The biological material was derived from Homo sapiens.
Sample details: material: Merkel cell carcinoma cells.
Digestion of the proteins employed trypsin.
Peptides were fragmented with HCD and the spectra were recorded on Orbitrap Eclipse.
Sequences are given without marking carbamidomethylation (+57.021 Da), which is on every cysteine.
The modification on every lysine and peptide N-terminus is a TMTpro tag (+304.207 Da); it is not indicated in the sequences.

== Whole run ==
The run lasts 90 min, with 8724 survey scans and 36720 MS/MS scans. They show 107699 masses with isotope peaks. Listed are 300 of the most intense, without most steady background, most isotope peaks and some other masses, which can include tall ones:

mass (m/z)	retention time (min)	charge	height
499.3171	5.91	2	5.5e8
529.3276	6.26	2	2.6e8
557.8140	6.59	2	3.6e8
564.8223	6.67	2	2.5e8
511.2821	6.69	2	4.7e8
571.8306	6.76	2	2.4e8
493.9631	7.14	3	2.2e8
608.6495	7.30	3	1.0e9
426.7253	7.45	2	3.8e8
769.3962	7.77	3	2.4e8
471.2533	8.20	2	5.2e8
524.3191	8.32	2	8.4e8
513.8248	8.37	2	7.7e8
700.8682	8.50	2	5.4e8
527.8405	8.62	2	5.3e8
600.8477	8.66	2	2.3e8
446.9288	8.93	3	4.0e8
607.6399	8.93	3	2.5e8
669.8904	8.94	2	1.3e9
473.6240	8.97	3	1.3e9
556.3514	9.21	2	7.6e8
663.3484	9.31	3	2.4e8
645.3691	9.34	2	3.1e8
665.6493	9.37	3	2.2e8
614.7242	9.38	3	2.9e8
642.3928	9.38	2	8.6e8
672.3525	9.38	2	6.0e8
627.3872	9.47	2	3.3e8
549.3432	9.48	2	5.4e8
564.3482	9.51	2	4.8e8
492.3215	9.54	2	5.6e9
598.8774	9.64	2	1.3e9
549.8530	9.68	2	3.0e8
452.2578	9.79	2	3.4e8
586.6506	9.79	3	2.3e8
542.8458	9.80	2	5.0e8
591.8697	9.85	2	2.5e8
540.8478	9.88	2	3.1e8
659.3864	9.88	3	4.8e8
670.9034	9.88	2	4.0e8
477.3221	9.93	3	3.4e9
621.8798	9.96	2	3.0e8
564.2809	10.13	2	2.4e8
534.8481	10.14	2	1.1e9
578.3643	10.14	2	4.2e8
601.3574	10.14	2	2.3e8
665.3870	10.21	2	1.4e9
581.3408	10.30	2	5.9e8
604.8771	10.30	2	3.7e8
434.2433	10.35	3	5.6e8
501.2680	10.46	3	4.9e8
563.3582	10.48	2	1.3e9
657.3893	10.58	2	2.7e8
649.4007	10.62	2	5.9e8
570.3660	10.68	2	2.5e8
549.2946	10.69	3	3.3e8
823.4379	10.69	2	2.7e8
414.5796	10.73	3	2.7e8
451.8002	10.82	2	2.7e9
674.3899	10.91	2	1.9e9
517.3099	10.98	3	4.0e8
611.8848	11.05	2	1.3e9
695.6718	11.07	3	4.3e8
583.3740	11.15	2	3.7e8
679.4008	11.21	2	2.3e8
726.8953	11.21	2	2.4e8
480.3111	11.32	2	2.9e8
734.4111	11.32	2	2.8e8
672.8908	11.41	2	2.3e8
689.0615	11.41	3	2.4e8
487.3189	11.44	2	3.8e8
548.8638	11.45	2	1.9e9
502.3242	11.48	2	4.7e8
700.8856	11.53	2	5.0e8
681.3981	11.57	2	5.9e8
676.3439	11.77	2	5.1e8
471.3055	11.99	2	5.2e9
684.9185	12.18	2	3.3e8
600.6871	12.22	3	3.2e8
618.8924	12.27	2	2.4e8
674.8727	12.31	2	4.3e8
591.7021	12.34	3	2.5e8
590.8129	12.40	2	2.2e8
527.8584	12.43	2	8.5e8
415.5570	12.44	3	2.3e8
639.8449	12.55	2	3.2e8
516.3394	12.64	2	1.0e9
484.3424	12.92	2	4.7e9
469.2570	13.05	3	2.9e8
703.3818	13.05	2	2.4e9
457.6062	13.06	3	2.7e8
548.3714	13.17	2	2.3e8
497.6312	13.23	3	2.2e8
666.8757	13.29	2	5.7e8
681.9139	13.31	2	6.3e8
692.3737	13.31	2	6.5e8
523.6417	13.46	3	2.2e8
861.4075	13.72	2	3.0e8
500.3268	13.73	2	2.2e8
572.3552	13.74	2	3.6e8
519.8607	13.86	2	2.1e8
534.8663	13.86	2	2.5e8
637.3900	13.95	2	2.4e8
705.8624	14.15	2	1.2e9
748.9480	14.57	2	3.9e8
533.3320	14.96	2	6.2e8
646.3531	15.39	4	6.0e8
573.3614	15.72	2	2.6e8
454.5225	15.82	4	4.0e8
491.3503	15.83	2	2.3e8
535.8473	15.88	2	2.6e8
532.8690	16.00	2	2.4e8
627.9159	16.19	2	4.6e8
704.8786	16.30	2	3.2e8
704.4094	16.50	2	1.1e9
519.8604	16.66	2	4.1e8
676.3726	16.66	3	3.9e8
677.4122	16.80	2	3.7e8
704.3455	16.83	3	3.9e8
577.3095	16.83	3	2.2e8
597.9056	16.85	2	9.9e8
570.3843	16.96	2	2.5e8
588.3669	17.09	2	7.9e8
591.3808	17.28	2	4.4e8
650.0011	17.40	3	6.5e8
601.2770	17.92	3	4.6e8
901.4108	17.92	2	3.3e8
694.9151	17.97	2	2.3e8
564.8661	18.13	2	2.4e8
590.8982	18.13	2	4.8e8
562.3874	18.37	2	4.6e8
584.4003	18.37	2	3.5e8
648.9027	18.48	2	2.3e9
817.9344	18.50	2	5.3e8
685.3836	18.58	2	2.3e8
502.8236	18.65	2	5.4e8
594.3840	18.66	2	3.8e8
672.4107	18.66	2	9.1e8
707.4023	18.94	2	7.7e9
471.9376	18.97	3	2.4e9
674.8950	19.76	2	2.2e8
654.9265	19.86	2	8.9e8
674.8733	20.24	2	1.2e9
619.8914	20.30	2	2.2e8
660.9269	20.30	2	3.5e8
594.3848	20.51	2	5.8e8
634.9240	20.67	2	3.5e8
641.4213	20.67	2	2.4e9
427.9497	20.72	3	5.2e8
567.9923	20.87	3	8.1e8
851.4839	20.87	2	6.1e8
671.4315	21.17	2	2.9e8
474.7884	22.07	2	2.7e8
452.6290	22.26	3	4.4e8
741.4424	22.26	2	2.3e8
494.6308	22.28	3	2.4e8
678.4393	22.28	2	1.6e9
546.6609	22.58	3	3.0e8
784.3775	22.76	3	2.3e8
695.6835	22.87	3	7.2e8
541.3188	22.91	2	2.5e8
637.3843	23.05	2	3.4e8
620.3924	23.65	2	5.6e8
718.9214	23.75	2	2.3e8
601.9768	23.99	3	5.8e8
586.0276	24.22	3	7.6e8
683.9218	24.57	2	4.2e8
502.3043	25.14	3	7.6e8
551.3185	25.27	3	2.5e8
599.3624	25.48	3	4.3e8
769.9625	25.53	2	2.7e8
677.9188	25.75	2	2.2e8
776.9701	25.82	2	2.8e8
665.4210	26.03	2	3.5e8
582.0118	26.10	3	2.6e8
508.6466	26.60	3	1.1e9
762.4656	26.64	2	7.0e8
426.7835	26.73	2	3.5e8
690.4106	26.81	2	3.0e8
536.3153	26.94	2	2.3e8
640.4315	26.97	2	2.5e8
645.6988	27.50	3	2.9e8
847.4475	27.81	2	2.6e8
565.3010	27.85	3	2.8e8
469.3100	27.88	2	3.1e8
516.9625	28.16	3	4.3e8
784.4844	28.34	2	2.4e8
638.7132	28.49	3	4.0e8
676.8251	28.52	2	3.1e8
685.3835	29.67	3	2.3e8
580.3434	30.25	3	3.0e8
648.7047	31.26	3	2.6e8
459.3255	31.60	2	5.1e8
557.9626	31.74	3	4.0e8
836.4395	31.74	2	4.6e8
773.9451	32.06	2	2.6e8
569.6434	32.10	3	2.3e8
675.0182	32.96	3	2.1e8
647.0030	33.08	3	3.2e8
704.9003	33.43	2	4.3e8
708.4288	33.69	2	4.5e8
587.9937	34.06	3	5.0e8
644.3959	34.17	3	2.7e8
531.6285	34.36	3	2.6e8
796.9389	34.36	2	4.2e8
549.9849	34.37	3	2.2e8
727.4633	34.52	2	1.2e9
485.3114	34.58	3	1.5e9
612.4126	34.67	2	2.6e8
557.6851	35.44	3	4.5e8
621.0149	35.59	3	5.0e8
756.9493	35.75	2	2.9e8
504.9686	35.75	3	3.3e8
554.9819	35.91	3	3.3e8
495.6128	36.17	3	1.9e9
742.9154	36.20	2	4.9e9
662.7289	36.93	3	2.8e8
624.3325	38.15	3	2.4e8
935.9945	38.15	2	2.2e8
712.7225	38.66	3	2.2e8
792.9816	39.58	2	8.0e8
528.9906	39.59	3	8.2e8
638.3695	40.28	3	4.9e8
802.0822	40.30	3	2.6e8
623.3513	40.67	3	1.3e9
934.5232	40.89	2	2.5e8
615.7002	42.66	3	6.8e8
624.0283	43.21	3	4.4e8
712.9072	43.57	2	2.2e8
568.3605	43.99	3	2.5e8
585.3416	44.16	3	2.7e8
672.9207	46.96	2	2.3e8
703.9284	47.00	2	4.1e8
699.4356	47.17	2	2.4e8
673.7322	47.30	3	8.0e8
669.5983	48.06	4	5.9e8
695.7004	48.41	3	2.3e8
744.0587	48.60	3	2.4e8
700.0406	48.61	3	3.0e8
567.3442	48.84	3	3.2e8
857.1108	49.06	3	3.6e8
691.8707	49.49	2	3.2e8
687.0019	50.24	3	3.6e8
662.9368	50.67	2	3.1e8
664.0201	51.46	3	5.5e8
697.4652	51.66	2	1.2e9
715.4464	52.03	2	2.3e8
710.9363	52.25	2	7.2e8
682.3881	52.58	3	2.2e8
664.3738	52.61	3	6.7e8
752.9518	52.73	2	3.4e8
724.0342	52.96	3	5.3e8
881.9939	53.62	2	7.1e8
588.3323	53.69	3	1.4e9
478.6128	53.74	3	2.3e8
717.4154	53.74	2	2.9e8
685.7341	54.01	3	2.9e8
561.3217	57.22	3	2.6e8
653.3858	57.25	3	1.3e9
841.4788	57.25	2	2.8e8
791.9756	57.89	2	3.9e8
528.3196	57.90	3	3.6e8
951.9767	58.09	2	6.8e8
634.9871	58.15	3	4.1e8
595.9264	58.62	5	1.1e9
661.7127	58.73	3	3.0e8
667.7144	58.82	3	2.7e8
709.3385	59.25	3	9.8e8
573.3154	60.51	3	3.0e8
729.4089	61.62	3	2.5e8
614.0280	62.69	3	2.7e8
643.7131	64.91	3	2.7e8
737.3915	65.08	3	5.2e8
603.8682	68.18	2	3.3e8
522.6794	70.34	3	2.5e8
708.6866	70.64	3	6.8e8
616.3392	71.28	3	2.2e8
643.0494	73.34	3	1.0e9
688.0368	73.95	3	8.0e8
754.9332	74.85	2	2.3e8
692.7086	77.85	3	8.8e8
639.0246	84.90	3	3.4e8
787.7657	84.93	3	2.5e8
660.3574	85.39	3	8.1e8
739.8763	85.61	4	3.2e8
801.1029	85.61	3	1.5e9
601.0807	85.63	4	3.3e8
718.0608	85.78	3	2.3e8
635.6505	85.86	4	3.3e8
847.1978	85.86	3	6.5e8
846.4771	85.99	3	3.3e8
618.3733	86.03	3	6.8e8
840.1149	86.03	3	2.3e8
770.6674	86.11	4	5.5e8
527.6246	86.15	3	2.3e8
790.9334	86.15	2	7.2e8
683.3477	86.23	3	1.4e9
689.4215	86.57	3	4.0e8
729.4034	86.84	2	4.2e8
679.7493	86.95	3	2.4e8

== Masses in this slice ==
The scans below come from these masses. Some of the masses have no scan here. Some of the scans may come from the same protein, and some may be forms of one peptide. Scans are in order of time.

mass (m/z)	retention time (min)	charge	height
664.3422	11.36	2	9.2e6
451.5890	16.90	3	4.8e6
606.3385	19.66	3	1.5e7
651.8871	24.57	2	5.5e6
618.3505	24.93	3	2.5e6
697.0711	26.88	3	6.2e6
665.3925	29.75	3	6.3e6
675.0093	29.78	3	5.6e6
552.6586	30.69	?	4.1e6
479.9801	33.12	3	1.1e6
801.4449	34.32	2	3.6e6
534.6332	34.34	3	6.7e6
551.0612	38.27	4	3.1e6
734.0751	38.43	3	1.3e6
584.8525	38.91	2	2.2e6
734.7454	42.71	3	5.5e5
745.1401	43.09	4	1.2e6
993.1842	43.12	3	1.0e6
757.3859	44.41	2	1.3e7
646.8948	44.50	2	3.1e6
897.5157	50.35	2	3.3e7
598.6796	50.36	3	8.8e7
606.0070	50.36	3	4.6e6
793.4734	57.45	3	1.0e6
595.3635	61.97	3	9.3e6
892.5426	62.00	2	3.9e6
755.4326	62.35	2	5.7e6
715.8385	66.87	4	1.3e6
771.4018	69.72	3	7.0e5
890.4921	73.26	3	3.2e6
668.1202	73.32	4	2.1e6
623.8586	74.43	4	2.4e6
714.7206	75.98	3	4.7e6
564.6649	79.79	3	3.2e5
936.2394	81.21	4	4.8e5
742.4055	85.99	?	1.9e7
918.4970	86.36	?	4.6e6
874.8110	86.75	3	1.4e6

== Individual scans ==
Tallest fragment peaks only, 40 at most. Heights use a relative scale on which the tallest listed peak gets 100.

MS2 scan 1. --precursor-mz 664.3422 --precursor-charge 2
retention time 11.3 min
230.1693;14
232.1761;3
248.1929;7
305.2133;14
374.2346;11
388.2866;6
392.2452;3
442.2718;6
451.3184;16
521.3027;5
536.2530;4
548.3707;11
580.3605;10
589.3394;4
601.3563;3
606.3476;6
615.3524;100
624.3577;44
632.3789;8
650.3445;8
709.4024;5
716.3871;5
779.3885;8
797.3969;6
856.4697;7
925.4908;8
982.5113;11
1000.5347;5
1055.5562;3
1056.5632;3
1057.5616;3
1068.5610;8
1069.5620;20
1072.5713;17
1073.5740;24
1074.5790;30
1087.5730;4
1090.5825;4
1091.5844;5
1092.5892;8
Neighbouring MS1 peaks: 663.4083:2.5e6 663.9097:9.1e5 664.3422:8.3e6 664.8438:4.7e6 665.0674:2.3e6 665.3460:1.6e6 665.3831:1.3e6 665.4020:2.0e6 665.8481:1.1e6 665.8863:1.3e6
Peak labels: 305.2133 whole tag
Ranked matches:
1) EDVFEQTR	60%
2) something unlisted	40%
From: eIF-2-alpha kinase GCN2 (EIF2AK4, Q9P2K8), if the peptide is right

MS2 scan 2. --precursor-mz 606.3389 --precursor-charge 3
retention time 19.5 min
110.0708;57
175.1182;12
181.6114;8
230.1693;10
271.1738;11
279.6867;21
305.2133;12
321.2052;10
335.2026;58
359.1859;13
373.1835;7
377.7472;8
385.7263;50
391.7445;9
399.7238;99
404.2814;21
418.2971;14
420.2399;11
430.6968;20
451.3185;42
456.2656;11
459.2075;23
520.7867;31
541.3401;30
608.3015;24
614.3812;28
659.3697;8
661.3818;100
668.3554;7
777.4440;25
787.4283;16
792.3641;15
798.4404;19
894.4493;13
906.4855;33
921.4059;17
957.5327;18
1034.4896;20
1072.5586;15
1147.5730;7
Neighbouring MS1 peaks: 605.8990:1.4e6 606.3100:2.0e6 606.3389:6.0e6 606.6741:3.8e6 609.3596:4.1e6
Peak labels: 110.0708 imm. H | 305.2133 whole tag | 399.7238 b5(2+) | 418.2971 b1 | 451.3185 y1 | 456.2656 b6(2+) | 520.7867 b7(2+) | 614.3812 y2 | 661.3818 b4 | 777.4440 y3 | 798.4404 b5 | 906.4855 y4
Ranked matches:
1) LAGDHIEYYK	99%
From: Mitochondrial inner membrane protein OXA1L (OXA1L, Q15070)

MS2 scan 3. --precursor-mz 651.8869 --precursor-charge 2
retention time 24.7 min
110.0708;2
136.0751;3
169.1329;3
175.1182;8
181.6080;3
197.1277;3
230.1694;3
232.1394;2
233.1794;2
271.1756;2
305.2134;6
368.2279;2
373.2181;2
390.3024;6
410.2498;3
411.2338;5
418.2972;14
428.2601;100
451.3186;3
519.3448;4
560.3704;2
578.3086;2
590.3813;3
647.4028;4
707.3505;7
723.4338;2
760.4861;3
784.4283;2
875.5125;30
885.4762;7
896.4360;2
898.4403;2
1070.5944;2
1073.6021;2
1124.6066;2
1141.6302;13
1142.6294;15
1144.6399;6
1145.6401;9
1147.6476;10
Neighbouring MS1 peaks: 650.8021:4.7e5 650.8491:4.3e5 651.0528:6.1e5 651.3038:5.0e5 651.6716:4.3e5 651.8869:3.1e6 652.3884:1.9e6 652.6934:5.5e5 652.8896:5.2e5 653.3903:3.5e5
Peak labels: 169.1329 internal PV-CO | 175.1182 y1 | 197.1277 internal PV | 232.1394 y2 | 305.2134 whole tag | 390.3024 a1 | 410.2498 y4-H2O | 411.2338 y4-NH3 | 418.2972 b1 | 428.2601 y4 | 519.3448 b2 | 590.3813 b3 | 647.4028 b4 | 760.4861 b5 | 784.4283 y8 | 875.5125 b6 | 885.4762 y9
Ranked matches:
1) ITAGLDPVGR	99%
From: Guanine nucleotide-binding protein G(I)/G(S)/G(T) subunit beta-2 (GNB2, P62879)

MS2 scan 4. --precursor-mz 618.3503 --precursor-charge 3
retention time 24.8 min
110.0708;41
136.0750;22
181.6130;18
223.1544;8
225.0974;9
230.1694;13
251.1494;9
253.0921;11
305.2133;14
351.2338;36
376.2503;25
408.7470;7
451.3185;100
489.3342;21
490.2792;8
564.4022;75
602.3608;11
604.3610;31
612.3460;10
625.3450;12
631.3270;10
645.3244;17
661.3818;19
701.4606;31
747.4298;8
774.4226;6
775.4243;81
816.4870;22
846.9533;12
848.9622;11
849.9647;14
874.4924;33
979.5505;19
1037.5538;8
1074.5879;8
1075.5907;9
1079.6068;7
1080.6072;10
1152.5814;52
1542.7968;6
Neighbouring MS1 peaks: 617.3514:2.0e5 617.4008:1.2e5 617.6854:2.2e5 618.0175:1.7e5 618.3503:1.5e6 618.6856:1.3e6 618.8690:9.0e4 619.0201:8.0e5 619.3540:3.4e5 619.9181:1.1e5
Peak labels: 110.0708 imm. H | 136.0750 imm. Y | 223.1544 internal HL-CO | 225.0974 internal DH-CO | 251.1494 internal HL | 253.0921 internal DH | 305.2133 whole tag | 351.2338 y3(2+) | 376.2503 b1 | 408.7470 y4(2+) | 451.3185 y1 | 489.3342 b2 | 490.2792 y5(2+) | 564.4022 y2 | 604.3610 b3 | 612.3460 p-H2O(3+) | 625.3450 y8(2+) | 645.3244 b9(2+) | 661.3818 b4 | 701.4606 y3 | 747.4298 a5 | 775.4243 b5 | 816.4870 y4 | 874.4924 b6 | 979.5505 y5 | 1037.5538 b7 | 1152.5814 b8
Ranked matches:
1) ALDGNVYDHLK	99%
From: F-BAR and double SH3 domains protein 2 (FCHSD2, O94868)

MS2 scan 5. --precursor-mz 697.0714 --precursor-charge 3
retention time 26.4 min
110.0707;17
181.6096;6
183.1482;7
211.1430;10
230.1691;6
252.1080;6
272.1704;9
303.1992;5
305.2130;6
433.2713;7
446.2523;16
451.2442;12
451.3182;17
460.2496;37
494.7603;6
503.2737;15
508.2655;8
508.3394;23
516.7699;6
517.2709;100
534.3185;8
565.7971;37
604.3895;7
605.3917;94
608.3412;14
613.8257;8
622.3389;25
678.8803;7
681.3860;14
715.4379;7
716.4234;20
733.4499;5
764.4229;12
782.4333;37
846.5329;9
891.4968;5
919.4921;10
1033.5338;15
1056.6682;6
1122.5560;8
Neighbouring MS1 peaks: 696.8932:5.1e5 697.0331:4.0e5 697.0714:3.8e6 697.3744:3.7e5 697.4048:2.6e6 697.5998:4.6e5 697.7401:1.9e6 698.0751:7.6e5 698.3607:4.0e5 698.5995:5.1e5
Peak labels: 110.0707 imm. H | 183.1482 internal PL-CO | 211.1430 internal PL | 252.1080 internal HN | 303.1992 y3(2+) | 305.2130 whole tag | 433.2713 b1 | 451.2442 b5-H2O(2+) | 451.3182 y1 | 460.2496 b5(2+) | 508.2655 b6-H2O(2+) | 508.3394 y2 | 517.2709 b6(2+) | 534.3185 b2 | 565.7971 b7(2+) | 605.3917 y3 | 613.8257 b8-NH3(2+) | 622.3389 b8(2+) | 678.8803 b9(2+) | 681.3860 b3 | 715.4379 y4-H2O | 716.4234 y4-NH3 | 733.4499 y4 | 764.4229 b4-H2O | 782.4333 b4 | 846.5329 y5 | 891.4968 a5 | 919.4921 b5 | 1033.5338 b6 | 1056.6682 y7
Ranked matches:
1) QTFTHNPLLQPGK	99%
From: Mitochondrial inner membrane protein OXA1L (OXA1L, Q15070)

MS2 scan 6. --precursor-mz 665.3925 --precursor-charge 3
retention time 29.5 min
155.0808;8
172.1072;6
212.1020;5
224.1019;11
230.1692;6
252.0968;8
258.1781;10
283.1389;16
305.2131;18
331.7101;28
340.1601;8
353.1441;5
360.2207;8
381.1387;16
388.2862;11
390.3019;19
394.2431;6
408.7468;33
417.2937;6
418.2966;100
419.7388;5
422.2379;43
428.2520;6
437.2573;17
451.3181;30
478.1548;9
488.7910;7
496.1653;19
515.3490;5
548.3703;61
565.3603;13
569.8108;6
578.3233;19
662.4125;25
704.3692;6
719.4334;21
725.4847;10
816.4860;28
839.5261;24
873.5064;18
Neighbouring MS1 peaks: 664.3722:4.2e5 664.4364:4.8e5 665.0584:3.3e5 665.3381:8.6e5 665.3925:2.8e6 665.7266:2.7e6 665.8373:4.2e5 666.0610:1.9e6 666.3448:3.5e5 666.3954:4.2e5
Peak labels: 155.0808 internal PG | 212.1020 internal NP | 283.1389 internal PGQ | 305.2131 whole tag | 331.7101 y3(2+) | 340.1601 internal PGQG | 360.2207 y4(2+) | 390.3019 a1 | 408.7468 y5(2+) | 418.2966 b1 | 422.2379 internal PPLN | 437.2573 y6(2+) | 451.3181 y1 | 515.3490 b2 | 565.3603 y2 | 569.8108 y9-NH3(2+) | 578.3233 y9(2+) | 662.4125 y3 | 719.4334 y4 | 725.4847 b4 | 816.4860 y5 | 839.5261 b5 | 873.5064 y6
Ranked matches:
1) IPPLNPGQGPGPNK	99%
From: pre-mRNA 3' end processing protein WDR33 (WDR33, Q9C0J8)

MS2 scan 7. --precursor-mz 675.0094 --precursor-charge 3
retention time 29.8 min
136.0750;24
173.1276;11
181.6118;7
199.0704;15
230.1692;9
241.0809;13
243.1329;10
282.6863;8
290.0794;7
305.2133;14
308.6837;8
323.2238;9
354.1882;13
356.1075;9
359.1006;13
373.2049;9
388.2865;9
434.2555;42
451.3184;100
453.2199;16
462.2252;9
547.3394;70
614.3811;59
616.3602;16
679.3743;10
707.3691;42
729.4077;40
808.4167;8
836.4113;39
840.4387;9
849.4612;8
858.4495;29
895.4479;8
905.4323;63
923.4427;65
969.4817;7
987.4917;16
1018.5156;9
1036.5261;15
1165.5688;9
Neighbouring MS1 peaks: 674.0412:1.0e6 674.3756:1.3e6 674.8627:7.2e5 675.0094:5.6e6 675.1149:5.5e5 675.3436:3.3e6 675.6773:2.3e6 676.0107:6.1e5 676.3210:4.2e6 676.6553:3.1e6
Peak labels: 136.0750 imm. Y | 243.1329 internal LE | 290.0794 internal CE | 305.2133 whole tag | 434.2555 b1 | 451.3184 y1 | 547.3394 b2 | 614.3811 y2 | 679.3743 a3 | 707.3691 b3 | 729.4077 y3 | 808.4167 a4 | 836.4113 b4 | 840.4387 y4-H2O | 858.4495 y4 | 895.4479 a5 | 905.4323 b5-H2O | 923.4427 b5 | 969.4817 y5-H2O | 987.4917 y5 | 1018.5156 b6-H2O | 1036.5261 b6 | 1165.5688 b7
Ranked matches:
1) ELCESLEEDYK	99%
From: SKA complex subunit 1 (SKA1, Q96BD8)

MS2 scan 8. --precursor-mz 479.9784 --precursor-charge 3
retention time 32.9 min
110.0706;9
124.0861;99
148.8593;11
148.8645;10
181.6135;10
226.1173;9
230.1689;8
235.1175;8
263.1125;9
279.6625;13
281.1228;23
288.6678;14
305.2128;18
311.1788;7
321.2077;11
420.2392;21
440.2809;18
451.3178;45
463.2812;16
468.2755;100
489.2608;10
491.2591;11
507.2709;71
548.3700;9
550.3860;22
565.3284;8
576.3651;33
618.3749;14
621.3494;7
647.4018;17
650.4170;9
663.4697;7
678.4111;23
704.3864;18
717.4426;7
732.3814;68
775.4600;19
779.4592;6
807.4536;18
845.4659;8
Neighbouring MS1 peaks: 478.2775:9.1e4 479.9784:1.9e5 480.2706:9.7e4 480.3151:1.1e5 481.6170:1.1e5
Peak labels: 305.2128 whole tag | 451.3178 y1 | 463.2812 b2 | 548.3700 a3 | 550.3860 y2 | 576.3651 b3 | 647.4018 b4 | 663.4697 y3 | 775.4600 b5
Ranked matches:
1) TGIAQLVK	99%
From: eIF-2-alpha kinase GCN2 (EIF2AK4, Q9P2K8)

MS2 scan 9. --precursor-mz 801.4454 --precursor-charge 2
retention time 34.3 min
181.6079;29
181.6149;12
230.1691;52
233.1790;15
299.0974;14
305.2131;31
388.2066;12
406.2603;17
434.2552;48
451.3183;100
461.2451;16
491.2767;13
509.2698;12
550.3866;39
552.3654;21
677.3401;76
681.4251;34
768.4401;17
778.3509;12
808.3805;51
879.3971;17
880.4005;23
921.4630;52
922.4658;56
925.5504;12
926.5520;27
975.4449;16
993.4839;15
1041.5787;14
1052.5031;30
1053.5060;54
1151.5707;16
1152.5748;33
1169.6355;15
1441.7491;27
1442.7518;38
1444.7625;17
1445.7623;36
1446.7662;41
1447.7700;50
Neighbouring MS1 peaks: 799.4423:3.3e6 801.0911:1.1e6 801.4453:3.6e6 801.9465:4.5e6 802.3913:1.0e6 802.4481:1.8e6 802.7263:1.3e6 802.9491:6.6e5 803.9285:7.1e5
Peak labels: 305.2131 whole tag | 406.2603 a1 | 434.2552 b1 | 451.3183 y1 | 491.2767 b2 | 550.3866 y2 | 677.3401 b4 | 681.4251 y3 | 808.3805 b5 | 921.4630 b6 | 922.4658 b6 13C | 925.5504 y5 | 1052.5031 b7 | 1151.5707 b8
Ranked matches:
1) EGADMLMVK	99%
From: Delta-aminolevulinic acid dehydratase (ALAD, P13716)

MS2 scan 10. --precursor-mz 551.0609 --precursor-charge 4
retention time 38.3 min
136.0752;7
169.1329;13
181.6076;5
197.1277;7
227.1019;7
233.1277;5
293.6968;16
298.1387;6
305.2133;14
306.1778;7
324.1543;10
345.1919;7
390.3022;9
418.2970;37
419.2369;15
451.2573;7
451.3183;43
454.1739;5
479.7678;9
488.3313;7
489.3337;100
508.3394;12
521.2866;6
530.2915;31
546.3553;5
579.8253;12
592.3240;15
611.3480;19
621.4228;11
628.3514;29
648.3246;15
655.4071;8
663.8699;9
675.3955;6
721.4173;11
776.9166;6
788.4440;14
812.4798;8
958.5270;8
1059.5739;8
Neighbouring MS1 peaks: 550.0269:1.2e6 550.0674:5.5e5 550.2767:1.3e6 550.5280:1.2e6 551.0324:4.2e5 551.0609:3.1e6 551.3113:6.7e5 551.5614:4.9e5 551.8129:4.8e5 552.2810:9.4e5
Peak labels: 305.2133 whole tag | 306.1778 y2(2+) | 390.3022 a1 | 418.2970 b1 | 451.3183 y1 | 546.3553 b2 | 611.3480 y2 | 675.3955 b3
Ranked matches:
1) LQESGQVTISELCK at M+1	40%
2) IAPPEAPITGYMFGK at M+1	15%
3) something unlisted	45%
The fragments do not clearly separate these candidates.
From: E3 UFM1-protein ligase 1 (UFL1, O94874), if the peptide is right

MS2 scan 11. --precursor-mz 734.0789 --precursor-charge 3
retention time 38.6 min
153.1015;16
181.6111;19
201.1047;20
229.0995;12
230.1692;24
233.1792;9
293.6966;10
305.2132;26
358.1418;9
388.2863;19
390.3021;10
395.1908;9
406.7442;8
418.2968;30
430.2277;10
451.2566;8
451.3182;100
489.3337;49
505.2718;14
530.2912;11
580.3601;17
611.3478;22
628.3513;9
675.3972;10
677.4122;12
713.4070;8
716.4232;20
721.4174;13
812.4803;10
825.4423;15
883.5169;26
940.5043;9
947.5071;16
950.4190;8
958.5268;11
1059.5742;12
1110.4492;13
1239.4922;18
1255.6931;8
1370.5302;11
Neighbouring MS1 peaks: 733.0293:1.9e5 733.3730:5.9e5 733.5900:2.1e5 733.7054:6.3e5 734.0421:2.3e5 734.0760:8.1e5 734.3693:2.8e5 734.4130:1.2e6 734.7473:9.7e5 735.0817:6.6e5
Peak labels: 305.2132 whole tag | 390.3021 a1 | 418.2968 b1 | 451.3182 y1 | 611.3478 y2 | 675.3972 b3 | 940.5043 y5 | 947.5071 b6
Ranked matches:
1) LQESGQVTISELCK	85%
2) IAPPEAPITGYMFGK	5%
The fragments do not clearly separate these candidates.
From: E3 UFM1-protein ligase 1 (UFL1, O94874)

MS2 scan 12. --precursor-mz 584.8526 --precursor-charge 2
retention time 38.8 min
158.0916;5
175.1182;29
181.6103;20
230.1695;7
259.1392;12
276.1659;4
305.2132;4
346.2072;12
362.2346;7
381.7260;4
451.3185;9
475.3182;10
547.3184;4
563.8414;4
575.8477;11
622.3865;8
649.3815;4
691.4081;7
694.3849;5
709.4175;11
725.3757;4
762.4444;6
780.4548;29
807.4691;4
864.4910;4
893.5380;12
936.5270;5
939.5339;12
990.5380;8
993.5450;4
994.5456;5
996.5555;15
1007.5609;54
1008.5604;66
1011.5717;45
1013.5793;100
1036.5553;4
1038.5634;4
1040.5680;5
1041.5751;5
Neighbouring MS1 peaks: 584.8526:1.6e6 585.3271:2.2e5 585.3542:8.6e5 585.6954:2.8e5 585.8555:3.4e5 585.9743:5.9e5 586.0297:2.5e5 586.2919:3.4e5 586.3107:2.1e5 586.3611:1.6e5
Peak labels: 158.0916 y1-NH3 | 175.1182 y1 | 259.1392 y2-NH3 | 276.1659 y2 | 305.2132 whole tag | 362.2346 b1 | 475.3182 b2 | 547.3184 y5 | 575.8477 p-H2O(2+) | 622.3865 b3 | 691.4081 b4-H2O | 694.3849 y6 | 709.4175 b4 | 762.4444 b5-H2O | 780.4548 b5 | 807.4691 y7 | 893.5380 b6
Ranked matches:
1) GLFSAITR	99%
From: E3 UFM1-protein ligase 1 (UFL1, O94874)

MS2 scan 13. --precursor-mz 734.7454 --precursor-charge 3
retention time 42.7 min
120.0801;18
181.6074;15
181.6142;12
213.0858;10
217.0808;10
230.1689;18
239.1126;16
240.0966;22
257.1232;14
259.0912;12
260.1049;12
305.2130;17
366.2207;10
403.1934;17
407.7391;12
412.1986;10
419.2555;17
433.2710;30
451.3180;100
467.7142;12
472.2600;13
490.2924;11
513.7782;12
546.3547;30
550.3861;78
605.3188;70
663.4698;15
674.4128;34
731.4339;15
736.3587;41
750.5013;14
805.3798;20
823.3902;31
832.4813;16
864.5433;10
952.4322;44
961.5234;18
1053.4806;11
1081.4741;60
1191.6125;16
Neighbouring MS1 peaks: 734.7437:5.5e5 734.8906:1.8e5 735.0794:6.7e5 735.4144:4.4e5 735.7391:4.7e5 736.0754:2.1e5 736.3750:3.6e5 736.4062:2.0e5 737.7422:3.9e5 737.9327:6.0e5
Peak labels: 120.0801 imm. F | 305.2130 whole tag | 433.2710 b1 | 451.3180 y1 | 546.3547 b2 | 550.3861 y2 | 663.4698 y3 | 674.4128 b3 | 731.4339 b4 | 750.5013 y4 | 832.4813 b5 | 864.5433 y5 | 961.5234 b6 | 1191.6125 b8
Ranked matches:
1) QIQGTETEFNSLVK	99%
From: eIF-2-alpha kinase GCN2 (EIF2AK4, Q9P2K8)

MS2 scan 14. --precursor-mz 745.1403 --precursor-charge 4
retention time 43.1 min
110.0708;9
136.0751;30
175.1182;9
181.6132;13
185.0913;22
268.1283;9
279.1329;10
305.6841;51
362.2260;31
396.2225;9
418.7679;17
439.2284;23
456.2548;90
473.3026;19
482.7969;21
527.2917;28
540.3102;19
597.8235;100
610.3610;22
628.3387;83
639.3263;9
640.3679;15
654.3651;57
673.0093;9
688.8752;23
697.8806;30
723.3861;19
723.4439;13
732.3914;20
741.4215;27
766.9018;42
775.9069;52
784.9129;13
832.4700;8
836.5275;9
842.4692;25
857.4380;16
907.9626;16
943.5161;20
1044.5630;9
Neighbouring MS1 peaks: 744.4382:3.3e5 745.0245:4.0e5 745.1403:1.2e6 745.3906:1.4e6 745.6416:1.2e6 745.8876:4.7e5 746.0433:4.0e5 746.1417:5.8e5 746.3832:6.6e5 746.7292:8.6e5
Peak labels: 110.0708 imm. H | 136.0751 imm. Y | 175.1182 y1 | 185.0913 internal PS | 305.6841 b3(2+) | 362.2260 b4(2+) | 418.7679 b5(2+) | 439.2284 y4-NH3 | 456.2548 y4 | 473.3026 b2 | 482.7969 b6(2+) | 527.2917 y5 | 540.3102 b7(2+) | 597.8235 b8(2+) | 610.3610 b3 | 628.3387 y6 | 654.3651 b9(2+) | 688.8752 b10-H2O(2+) | 697.8806 b10(2+) | 723.4439 b4 | 732.3914 b11-H2O(2+) | 741.4215 y7 | 775.9069 b12-H2O(2+) | 784.9129 b12(2+) | 836.5275 b5 | 842.4692 y8 | 857.4380 b13-H2O(2+) | 907.9626 b14-H2O(2+) | 943.5161 y9 | 1044.5630 y10
Ranked matches:
1) PAHLLQDDISSSYTTTTTITAPPSR	99%
From: Stearoyl-CoA desaturase (SCD, O00767)

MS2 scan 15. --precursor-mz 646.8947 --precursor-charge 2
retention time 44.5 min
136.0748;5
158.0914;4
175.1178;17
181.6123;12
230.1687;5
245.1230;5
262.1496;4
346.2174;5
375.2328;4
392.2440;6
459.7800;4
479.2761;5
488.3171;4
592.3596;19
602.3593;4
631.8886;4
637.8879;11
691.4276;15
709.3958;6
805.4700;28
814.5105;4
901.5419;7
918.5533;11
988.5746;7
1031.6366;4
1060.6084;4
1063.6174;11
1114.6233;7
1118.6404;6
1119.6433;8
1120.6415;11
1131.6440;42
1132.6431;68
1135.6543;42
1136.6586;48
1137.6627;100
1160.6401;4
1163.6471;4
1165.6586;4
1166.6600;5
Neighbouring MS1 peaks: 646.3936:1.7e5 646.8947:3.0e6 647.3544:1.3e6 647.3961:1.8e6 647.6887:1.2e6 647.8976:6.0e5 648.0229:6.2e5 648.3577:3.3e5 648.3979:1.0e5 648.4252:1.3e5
Peak labels: 158.0914 y1-NH3 | 175.1178 y1 | 245.1230 y2-NH3 | 262.1496 y2 | 375.2328 y3 | 392.2440 b1 | 479.2761 b2 | 488.3171 y4 | 592.3596 b3 | 602.3593 y5 | 637.8879 p-H2O(2+) | 691.4276 b4 | 805.4700 b5 | 814.5105 y7 | 901.5419 y8 | 918.5533 b6 | 1031.6366 b7
Ranked matches:
1) SSLVNLLSR	99%
From: 5-taurinomethyluridine-[tRNA] synthase subunit GTPB3, mitochondrial (GTPBP3, Q969Y2)

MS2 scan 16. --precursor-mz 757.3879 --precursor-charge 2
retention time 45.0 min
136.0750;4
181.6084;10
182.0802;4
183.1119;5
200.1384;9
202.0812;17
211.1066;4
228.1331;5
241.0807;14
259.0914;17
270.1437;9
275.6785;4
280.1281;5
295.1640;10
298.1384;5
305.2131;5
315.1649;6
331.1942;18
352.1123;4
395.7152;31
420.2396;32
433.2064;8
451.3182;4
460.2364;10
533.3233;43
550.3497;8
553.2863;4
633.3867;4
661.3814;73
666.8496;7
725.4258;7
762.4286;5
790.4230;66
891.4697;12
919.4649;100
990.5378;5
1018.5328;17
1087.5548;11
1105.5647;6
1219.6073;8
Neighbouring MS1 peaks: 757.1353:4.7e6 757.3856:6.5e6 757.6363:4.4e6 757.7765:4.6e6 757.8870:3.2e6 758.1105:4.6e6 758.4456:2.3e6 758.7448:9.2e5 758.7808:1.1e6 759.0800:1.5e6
Peak labels: 136.0750 imm. Y | 182.0802 y1 | 200.1384 internal NL-CO | 202.0812 internal SN | 228.1331 internal NL | 241.0807 internal EE-H2O | 259.0914 internal EE | 295.1640 y2 | 305.2131 whole tag | 315.1649 internal SNL | 420.2396 b1 | 533.3233 b2 | 633.3867 a3 | 661.3814 b3 | 762.4286 a4 | 790.4230 b4 | 891.4697 a5 | 919.4649 b5 | 990.5378 a6 | 1018.5328 b6 | 1087.5548 b7-H2O | 1105.5647 b7 | 1219.6073 b8
Ranked matches:
1) DLQEEVSNLY	99%
From: E3 UFM1-protein ligase 1 (UFL1, O94874)

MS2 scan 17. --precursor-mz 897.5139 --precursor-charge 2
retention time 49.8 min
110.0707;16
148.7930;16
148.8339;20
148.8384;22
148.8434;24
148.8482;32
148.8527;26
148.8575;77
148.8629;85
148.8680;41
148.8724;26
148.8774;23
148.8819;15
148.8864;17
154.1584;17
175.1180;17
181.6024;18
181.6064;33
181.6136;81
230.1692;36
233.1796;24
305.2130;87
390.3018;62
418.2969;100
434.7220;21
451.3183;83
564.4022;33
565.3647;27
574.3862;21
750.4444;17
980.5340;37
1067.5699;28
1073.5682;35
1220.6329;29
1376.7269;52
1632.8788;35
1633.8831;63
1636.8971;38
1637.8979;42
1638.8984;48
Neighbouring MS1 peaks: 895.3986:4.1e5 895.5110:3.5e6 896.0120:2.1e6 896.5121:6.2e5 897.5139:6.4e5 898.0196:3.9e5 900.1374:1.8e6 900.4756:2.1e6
Peak labels: 305.2130 whole tag | 390.3018 a1 | 418.2969 b1 | 451.3183 y1 | 564.4022 y2 | 565.3647 b2 | 750.4444 b4 | 980.5340 b6 | 1067.5699 b7 | 1376.7269 y9
Ranked matches:
1) IFANTESYLK	99%
From: Nuclear cap-binding protein subunit 1 (NCBP1, Q09161)

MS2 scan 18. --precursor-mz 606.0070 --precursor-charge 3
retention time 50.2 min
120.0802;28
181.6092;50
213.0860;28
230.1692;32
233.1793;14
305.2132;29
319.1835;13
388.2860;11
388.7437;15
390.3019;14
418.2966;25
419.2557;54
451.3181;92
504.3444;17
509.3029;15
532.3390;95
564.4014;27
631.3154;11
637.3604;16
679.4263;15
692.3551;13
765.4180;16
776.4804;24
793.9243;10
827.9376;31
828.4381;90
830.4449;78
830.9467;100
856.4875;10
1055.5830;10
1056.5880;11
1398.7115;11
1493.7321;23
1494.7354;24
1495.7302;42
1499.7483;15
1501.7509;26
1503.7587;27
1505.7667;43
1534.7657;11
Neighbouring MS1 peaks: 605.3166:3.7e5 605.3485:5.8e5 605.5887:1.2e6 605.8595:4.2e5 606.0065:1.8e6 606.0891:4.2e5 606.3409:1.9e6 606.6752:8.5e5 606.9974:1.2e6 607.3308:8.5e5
Peak labels: 120.0802 imm. F | 305.2132 whole tag | 390.3019 a1 | 418.2966 b1 | 451.3181 y1 | 564.4014 y2 | 1398.7115 y9
Ranked matches:
1) IFANTESYLK, carrying a sodium ion in place of a proton (+21.982 Da) at an undetermined site	25%
2) NLEGEIQNYK	10%
3) something unlisted	65%
The fragments do not clearly separate these candidates.
From: Nuclear cap-binding protein subunit 1 (NCBP1, Q09161), if the peptide is right

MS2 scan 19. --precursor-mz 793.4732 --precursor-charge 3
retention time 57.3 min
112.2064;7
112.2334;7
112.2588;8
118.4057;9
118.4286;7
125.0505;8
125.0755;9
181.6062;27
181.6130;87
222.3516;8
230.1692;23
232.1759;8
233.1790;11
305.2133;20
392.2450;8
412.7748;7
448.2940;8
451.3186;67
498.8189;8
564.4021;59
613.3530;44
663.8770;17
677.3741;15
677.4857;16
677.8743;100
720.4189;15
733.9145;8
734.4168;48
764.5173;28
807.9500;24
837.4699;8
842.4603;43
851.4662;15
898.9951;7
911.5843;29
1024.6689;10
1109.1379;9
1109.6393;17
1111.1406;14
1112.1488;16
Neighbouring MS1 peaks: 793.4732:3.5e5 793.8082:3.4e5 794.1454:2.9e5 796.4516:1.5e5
Peak labels: 305.2133 whole tag | 392.2450 b1 | 412.7748 b2(2+) | 448.2940 b3(2+) | 451.3186 y1 | 498.8189 b4(2+) | 564.4021 y2 | 613.3530 b6(2+) | 677.4857 y3 | 677.8743 b7(2+) | 734.4168 b8(2+) | 764.5173 y4 | 807.9500 b9(2+) | 842.4603 b10-H2O(2+) | 851.4662 b10(2+) | 898.9951 b11-H2O(2+) | 911.5843 y5 | 1024.6689 y6
Ranked matches:
1) SKATNDEIFSILK	99%
From: Nuclear cap-binding protein subunit 1 (NCBP1, Q09161)

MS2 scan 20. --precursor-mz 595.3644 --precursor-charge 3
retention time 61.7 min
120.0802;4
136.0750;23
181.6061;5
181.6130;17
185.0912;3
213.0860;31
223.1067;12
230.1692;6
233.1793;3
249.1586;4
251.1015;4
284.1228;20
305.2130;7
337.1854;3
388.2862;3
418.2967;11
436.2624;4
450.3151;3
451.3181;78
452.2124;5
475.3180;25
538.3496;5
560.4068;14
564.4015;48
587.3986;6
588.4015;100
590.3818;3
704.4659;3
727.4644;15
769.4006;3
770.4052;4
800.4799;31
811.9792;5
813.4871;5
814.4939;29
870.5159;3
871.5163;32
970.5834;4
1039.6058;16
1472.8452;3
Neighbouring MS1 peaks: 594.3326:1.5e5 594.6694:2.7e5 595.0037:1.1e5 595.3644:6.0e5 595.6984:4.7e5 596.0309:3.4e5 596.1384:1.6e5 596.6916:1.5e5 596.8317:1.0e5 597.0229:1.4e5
Peak labels: 136.0750 imm. Y | 185.0912 internal PD-CO | 213.0860 internal PD | 223.1067 internal SY-CO | 251.1015 internal SY | 284.1228 internal PDA | 305.2130 whole tag | 418.2967 b1 | 451.3181 y1 | 475.3180 b2 | 560.4068 a3 | 564.4015 y2 | 588.4015 b3 | 727.4644 y3 | 800.4799 b5 | 814.4939 y4 | 871.5163 b6 | 970.5834 b7 | 1039.6058 b8-H2O
Ranked matches:
1) LGIPDAVSYIK	99%
From: E3 UFM1-protein ligase 1 (UFL1, O94874)

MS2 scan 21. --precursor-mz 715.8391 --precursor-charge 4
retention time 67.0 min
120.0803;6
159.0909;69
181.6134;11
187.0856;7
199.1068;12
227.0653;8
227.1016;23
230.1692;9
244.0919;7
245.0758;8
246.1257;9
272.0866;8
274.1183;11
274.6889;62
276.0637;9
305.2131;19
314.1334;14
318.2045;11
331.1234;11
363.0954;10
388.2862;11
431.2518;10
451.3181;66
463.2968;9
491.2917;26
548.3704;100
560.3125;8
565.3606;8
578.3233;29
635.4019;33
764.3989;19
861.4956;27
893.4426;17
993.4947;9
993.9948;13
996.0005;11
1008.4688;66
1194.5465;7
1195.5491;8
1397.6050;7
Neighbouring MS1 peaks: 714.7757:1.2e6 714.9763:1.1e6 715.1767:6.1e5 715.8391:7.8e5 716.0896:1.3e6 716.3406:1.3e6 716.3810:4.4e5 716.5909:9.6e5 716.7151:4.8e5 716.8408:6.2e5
Peak labels: 159.0909 imm. W | 199.1068 internal PE-CO | 227.0653 internal ED-H2O | 227.1016 internal PE | 244.0919 internal QD | 245.0758 internal ED | 274.1183 internal SW | 274.6889 y2(2+) | 276.0637 internal DC | 305.2131 whole tag | 314.1334 internal PES | 318.2045 y3(2+) | 331.1234 internal SQD | 363.0954 internal SDC | 431.2518 y5(2+) | 451.3181 y1 | 463.2968 a1 | 491.2917 b1 | 548.3704 y2 | 560.3125 b2-H2O | 578.3233 b2 | 635.4019 y3 | 764.3989 b3 | 861.4956 y5 | 893.4426 b4 | 1008.4688 b5 | 1194.5465 b6 | 1195.5491 b6 13C
Ranked matches:
1) WSWEDWSDCLSQDPESPK	99%
From: Nuclear cap-binding protein subunit 1 (NCBP1, Q09161)

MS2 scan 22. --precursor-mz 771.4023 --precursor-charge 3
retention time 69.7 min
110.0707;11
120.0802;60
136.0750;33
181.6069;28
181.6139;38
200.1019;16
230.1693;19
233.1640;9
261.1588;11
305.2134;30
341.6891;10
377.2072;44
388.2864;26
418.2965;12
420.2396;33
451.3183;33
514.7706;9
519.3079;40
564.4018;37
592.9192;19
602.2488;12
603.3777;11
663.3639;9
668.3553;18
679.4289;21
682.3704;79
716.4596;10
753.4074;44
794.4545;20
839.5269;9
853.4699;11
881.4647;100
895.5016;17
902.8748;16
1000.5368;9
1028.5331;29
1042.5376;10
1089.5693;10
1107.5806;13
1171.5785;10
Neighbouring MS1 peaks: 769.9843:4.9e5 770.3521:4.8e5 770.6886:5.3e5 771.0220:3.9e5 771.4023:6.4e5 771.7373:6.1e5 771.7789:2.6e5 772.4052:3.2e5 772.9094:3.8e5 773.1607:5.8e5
Peak labels: 120.0802 imm. F | 136.0750 imm. Y | 200.1019 internal AQ | 233.1640 internal FL-CO | 261.1588 internal FL | 305.2134 whole tag | 420.2396 b1 | 519.3079 b2 | 564.4018 y2 | 663.3639 internal DDK | 679.4289 y3 | 682.3704 b3 | 753.4074 b4 | 794.4545 y4 | 853.4699 a5 | 881.4647 b5 | 895.5016 y5 | 1000.5368 a6 | 1028.5331 b6 | 1042.5376 y6 | 1107.5806 y7-CH4SO | 1171.5785 y7
Ranked matches:
1) DVYAQFLEM[Oxidation]TDDKL	99%
From: WD repeat domain phosphoinositide-interacting protein 3 (WDR45B, Q5MNZ6)

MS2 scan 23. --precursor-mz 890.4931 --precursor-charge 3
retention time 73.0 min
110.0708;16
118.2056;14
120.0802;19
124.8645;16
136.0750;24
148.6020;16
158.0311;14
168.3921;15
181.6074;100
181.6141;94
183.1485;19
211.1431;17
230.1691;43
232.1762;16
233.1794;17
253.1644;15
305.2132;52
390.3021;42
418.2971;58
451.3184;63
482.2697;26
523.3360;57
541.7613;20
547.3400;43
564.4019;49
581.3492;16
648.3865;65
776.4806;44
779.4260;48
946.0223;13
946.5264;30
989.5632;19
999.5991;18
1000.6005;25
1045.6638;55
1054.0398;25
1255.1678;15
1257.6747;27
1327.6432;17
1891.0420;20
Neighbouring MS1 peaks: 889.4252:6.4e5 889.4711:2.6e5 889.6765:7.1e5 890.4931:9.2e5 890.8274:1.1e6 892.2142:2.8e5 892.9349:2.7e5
Peak labels: 136.0750 imm. Y | 183.1485 internal PL-CO | 211.1431 internal PL | 305.2132 whole tag | 390.3021 a1 | 418.2971 b1 | 451.3184 y1 | 482.2697 internal DIRP | 523.3360 y6(2+) | 547.3400 b2 | 564.4019 y2 | 648.3865 b3 | 776.4806 y4 | 779.4260 b4 | 946.0223 y13(2+) | 989.5632 b6 | 1045.6638 y6 | 1891.0420 y13
Ranked matches:
1) LETMPLYLEDDIRPDIK	99%
From: Stearoyl-CoA desaturase (SCD, O00767)

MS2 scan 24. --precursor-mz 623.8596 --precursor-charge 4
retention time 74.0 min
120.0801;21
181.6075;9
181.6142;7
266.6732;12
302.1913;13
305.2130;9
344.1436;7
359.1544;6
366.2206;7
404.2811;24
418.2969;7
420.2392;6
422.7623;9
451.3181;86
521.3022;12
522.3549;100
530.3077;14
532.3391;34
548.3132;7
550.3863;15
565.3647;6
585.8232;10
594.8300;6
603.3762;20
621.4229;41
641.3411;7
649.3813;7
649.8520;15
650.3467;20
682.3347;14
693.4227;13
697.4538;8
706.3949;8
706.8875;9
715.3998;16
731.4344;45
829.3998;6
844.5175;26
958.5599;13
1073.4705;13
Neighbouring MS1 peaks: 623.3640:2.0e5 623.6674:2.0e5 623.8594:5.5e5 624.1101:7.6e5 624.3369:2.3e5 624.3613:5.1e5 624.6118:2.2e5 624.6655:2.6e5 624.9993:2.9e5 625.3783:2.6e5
Peak labels: 305.2130 whole tag | 344.1436 internal LDD | 359.1544 internal TEQ | 404.2811 b1 | 451.3181 y1 | 522.3549 y2 | 532.3391 b2 | 603.3762 b3 | 621.4229 y3 | 731.4344 b4 | 844.5175 b5 | 958.5599 b6
Ranked matches:
1) VQAQLNTEQLLDDVVAK	99%
From: UAP56-interacting factor (FYTTD1, Q96QD9)

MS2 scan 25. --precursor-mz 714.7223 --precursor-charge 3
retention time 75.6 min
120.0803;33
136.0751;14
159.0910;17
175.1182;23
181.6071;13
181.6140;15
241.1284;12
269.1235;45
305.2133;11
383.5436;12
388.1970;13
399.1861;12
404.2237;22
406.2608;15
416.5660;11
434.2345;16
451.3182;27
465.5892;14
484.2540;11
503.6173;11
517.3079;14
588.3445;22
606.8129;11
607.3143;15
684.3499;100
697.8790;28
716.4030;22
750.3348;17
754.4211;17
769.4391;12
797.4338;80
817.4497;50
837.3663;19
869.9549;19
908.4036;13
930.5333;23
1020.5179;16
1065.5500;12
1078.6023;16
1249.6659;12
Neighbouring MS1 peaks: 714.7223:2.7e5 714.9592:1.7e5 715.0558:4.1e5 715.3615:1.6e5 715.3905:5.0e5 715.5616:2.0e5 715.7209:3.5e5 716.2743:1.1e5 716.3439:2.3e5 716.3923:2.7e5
Peak labels: 120.0803 imm. F | 136.0751 imm. Y | 175.1182 y1 | 269.1235 internal PGN | 305.2133 whole tag | 404.2237 y3 | 406.2608 b1 | 517.3079 y4 | 588.3445 y5 | 684.3499 b3 | 716.4030 y6 | 769.4391 a4 | 797.4338 b4 | 817.4497 y7 | 930.5333 y8 | 1065.5500 b7
Ranked matches:
1) TYDLPGNFLTQALTQR	99%
From: E3 UFM1-protein ligase 1 (UFL1, O94874)

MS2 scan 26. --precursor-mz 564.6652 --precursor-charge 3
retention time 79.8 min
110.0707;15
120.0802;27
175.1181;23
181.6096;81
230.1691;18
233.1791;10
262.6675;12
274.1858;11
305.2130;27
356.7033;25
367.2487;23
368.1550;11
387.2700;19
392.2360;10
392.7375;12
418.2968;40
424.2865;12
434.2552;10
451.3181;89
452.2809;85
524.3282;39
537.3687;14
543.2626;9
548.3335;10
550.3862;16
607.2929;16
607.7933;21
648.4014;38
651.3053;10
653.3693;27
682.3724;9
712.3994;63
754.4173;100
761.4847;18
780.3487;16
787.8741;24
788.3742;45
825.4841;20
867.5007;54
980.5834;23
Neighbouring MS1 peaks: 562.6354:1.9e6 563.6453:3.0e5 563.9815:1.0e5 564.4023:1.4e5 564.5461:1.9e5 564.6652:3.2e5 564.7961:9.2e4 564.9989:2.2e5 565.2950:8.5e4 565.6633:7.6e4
Peak labels: 110.0707 imm. H | 120.0802 imm. F | 175.1181 y1 | 262.6675 y4(2+) | 274.1858 y2 | 305.2130 whole tag | 368.1550 internal TEH | 387.2700 y3 | 424.2865 a1 | 434.2552 y7(2+) | 452.2809 b1 | 524.3282 y4 | 537.3687 a2 | 648.4014 b3-CH4SO | 653.3693 y5 | 712.3994 b3 | 754.4173 y6 | 761.4847 b4-CH4SO | 825.4841 b4 | 867.5007 y7 | 980.5834 y8
Ranked matches:
1) FIM[Oxidation]ILTEHLVR	99%
From: Nuclear cap-binding protein subunit 1 (NCBP1, Q09161)

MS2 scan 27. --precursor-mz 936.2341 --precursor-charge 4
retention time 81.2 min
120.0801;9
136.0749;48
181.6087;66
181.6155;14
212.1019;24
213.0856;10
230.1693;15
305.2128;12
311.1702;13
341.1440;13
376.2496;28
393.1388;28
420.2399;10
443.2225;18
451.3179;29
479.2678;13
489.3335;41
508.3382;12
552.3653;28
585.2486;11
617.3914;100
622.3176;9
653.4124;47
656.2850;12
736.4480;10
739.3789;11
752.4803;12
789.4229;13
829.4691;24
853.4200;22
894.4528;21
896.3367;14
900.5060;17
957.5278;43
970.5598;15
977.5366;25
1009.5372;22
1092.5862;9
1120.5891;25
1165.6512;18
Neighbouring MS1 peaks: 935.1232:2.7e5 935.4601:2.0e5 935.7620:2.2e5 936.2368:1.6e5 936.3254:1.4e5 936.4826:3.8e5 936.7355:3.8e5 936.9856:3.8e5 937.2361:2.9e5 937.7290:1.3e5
Peak labels: 136.0749 imm. Y | 212.1019 internal NP | 213.0856 internal PD | 305.2128 whole tag | 341.1440 internal QPD | 376.2496 b1 | 393.1388 internal YND | 451.3179 y1 | 489.3335 b2 | 552.3653 y2 | 617.3914 b3 | 653.4124 y3 | 752.4803 y4 | 829.4691 b5 | 900.5060 b6 | 957.5278 b7 | 977.5366 y16-CH4SO(2+) | 1009.5372 y16(2+) | 1120.5891 b8 | 1165.6512 y8
Ranked matches:
1) AIQPDAGYYNDLVPPIGM[Oxidation]LNNPMNAVTTK	80%
2) AIQPDAGYYNDLVPPIGMLNNPM[Oxidation]NAVTTK	10%
These differ only in where the modification sits.
From: pre-mRNA 3' end processing protein WDR33 (WDR33, Q9C0J8)

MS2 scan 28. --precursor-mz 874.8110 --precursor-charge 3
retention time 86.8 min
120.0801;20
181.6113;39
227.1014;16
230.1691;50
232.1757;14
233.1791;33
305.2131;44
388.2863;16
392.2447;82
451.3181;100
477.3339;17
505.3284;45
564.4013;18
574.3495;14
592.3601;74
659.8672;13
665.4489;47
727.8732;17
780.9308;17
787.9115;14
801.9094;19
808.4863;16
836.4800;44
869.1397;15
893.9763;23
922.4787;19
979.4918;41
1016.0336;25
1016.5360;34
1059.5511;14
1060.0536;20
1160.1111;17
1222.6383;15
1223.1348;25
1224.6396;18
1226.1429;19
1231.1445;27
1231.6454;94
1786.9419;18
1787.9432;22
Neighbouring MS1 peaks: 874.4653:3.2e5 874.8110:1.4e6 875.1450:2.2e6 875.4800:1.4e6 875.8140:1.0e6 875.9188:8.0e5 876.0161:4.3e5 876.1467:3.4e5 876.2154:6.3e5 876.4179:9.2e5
Peak labels: none
Ranked matches: no confident match

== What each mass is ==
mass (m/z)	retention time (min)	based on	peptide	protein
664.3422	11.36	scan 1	EDVFEQTR (uncertain)	EIF2AK4, if the peptide is right
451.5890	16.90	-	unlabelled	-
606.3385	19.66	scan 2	LAGDHIEYYK	OXA1L
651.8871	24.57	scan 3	ITAGLDPVGR	GNB2
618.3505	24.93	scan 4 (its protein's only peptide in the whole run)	ALDGNVYDHLK	FCHSD2 (rests on one peptide)
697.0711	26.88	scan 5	QTFTHNPLLQPGK	OXA1L
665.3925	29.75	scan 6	IPPLNPGQGPGPNK	WDR33
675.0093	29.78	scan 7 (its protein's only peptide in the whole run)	ELCESLEEDYK	SKA1 (rests on one peptide)
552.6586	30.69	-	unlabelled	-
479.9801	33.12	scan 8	TGIAQLVK	EIF2AK4
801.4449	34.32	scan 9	EGADMLMVK	ALAD
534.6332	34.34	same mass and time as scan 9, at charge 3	EGADMLMVK	ALAD
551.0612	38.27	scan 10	LQESGQVTISELCK at M+1 (only a guess)	UFL1, if the peptide is right
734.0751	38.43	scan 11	LQESGQVTISELCK	UFL1
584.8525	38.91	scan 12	GLFSAITR	UFL1
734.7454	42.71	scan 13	QIQGTETEFNSLVK	EIF2AK4
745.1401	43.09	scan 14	PAHLLQDDISSSYTTTTTITAPPSR	SCD
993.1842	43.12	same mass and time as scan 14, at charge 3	PAHLLQDDISSSYTTTTTITAPPSR	SCD
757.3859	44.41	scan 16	DLQEEVSNLY	UFL1
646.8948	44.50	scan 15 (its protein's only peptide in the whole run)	SSLVNLLSR	GTPBP3 (rests on one peptide)
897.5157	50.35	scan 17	IFANTESYLK	NCBP1
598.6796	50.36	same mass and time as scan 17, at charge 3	IFANTESYLK	NCBP1
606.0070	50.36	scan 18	IFANTESYLK + a sodium ion in place of a proton (+21.982 Da) (site open) (only a guess)	NCBP1, if the peptide is right
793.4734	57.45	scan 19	SKATNDEIFSILK	NCBP1
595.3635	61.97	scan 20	LGIPDAVSYIK	UFL1
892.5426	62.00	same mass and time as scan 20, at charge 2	LGIPDAVSYIK	UFL1
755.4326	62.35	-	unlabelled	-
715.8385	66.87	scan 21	WSWEDWSDCLSQDPESPK	NCBP1
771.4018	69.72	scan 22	DVYAQFLEM[Oxidation]TDDKL	WDR45B
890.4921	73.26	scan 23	LETMPLYLEDDIRPDIK	SCD
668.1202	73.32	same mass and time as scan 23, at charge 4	LETMPLYLEDDIRPDIK	SCD
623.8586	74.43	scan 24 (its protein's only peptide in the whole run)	VQAQLNTEQLLDDVVAK	FYTTD1 (rests on one peptide)
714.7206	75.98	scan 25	TYDLPGNFLTQALTQR	UFL1
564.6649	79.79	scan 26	FIM[Oxidation]ILTEHLVR	NCBP1
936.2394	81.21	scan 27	AIQPDAGYYNDLVPPIGM[Oxidation]LNNPMNAVTTK (site uncertain)	WDR33
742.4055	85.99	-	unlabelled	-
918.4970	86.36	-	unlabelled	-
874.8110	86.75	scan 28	unlabelled	-

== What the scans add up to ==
- Scans 2 and 5: 2 peptides of Mitochondrial inner membrane protein OXA1L (OXA1L, Q15070). These scans cover residues 188-197 and 399-411 of its 435 residues.
- Scans 6 and 27: 2 peptides of pre-mRNA 3' end processing protein WDR33 (WDR33, Q9C0J8). These scans cover residues 81-109 and 943-956 of its 1336 residues.
- Scans 8 and 13: 2 peptides of eIF-2-alpha kinase GCN2 (EIF2AK4, Q9P2K8). These scans cover residues 339-352 and 1282-1289 of its 1649 residues. Scan 1 may belong here too.
- Scans 11, 12, 16, 20 and 25: 5 peptides of E3 UFM1-protein ligase 1 (UFL1, O94874). These scans cover residues 131-160, 192-199, 275-285 and 539-548 of its 794 residues. Scan 10 may belong here too.
- Scans 14 and 23: 2 peptides of Stearoyl-CoA desaturase (SCD, O00767). These scans cover residues 2-26 and 35-51 of its 359 residues.
- Scans 17, 19, 21 and 26: 4 peptides of Nuclear cap-binding protein subunit 1 (NCBP1, Q09161). These scans cover residues 195-204, 428-445, 510-522 and 717-727 of its 790 residues. Scan 18 may belong here too.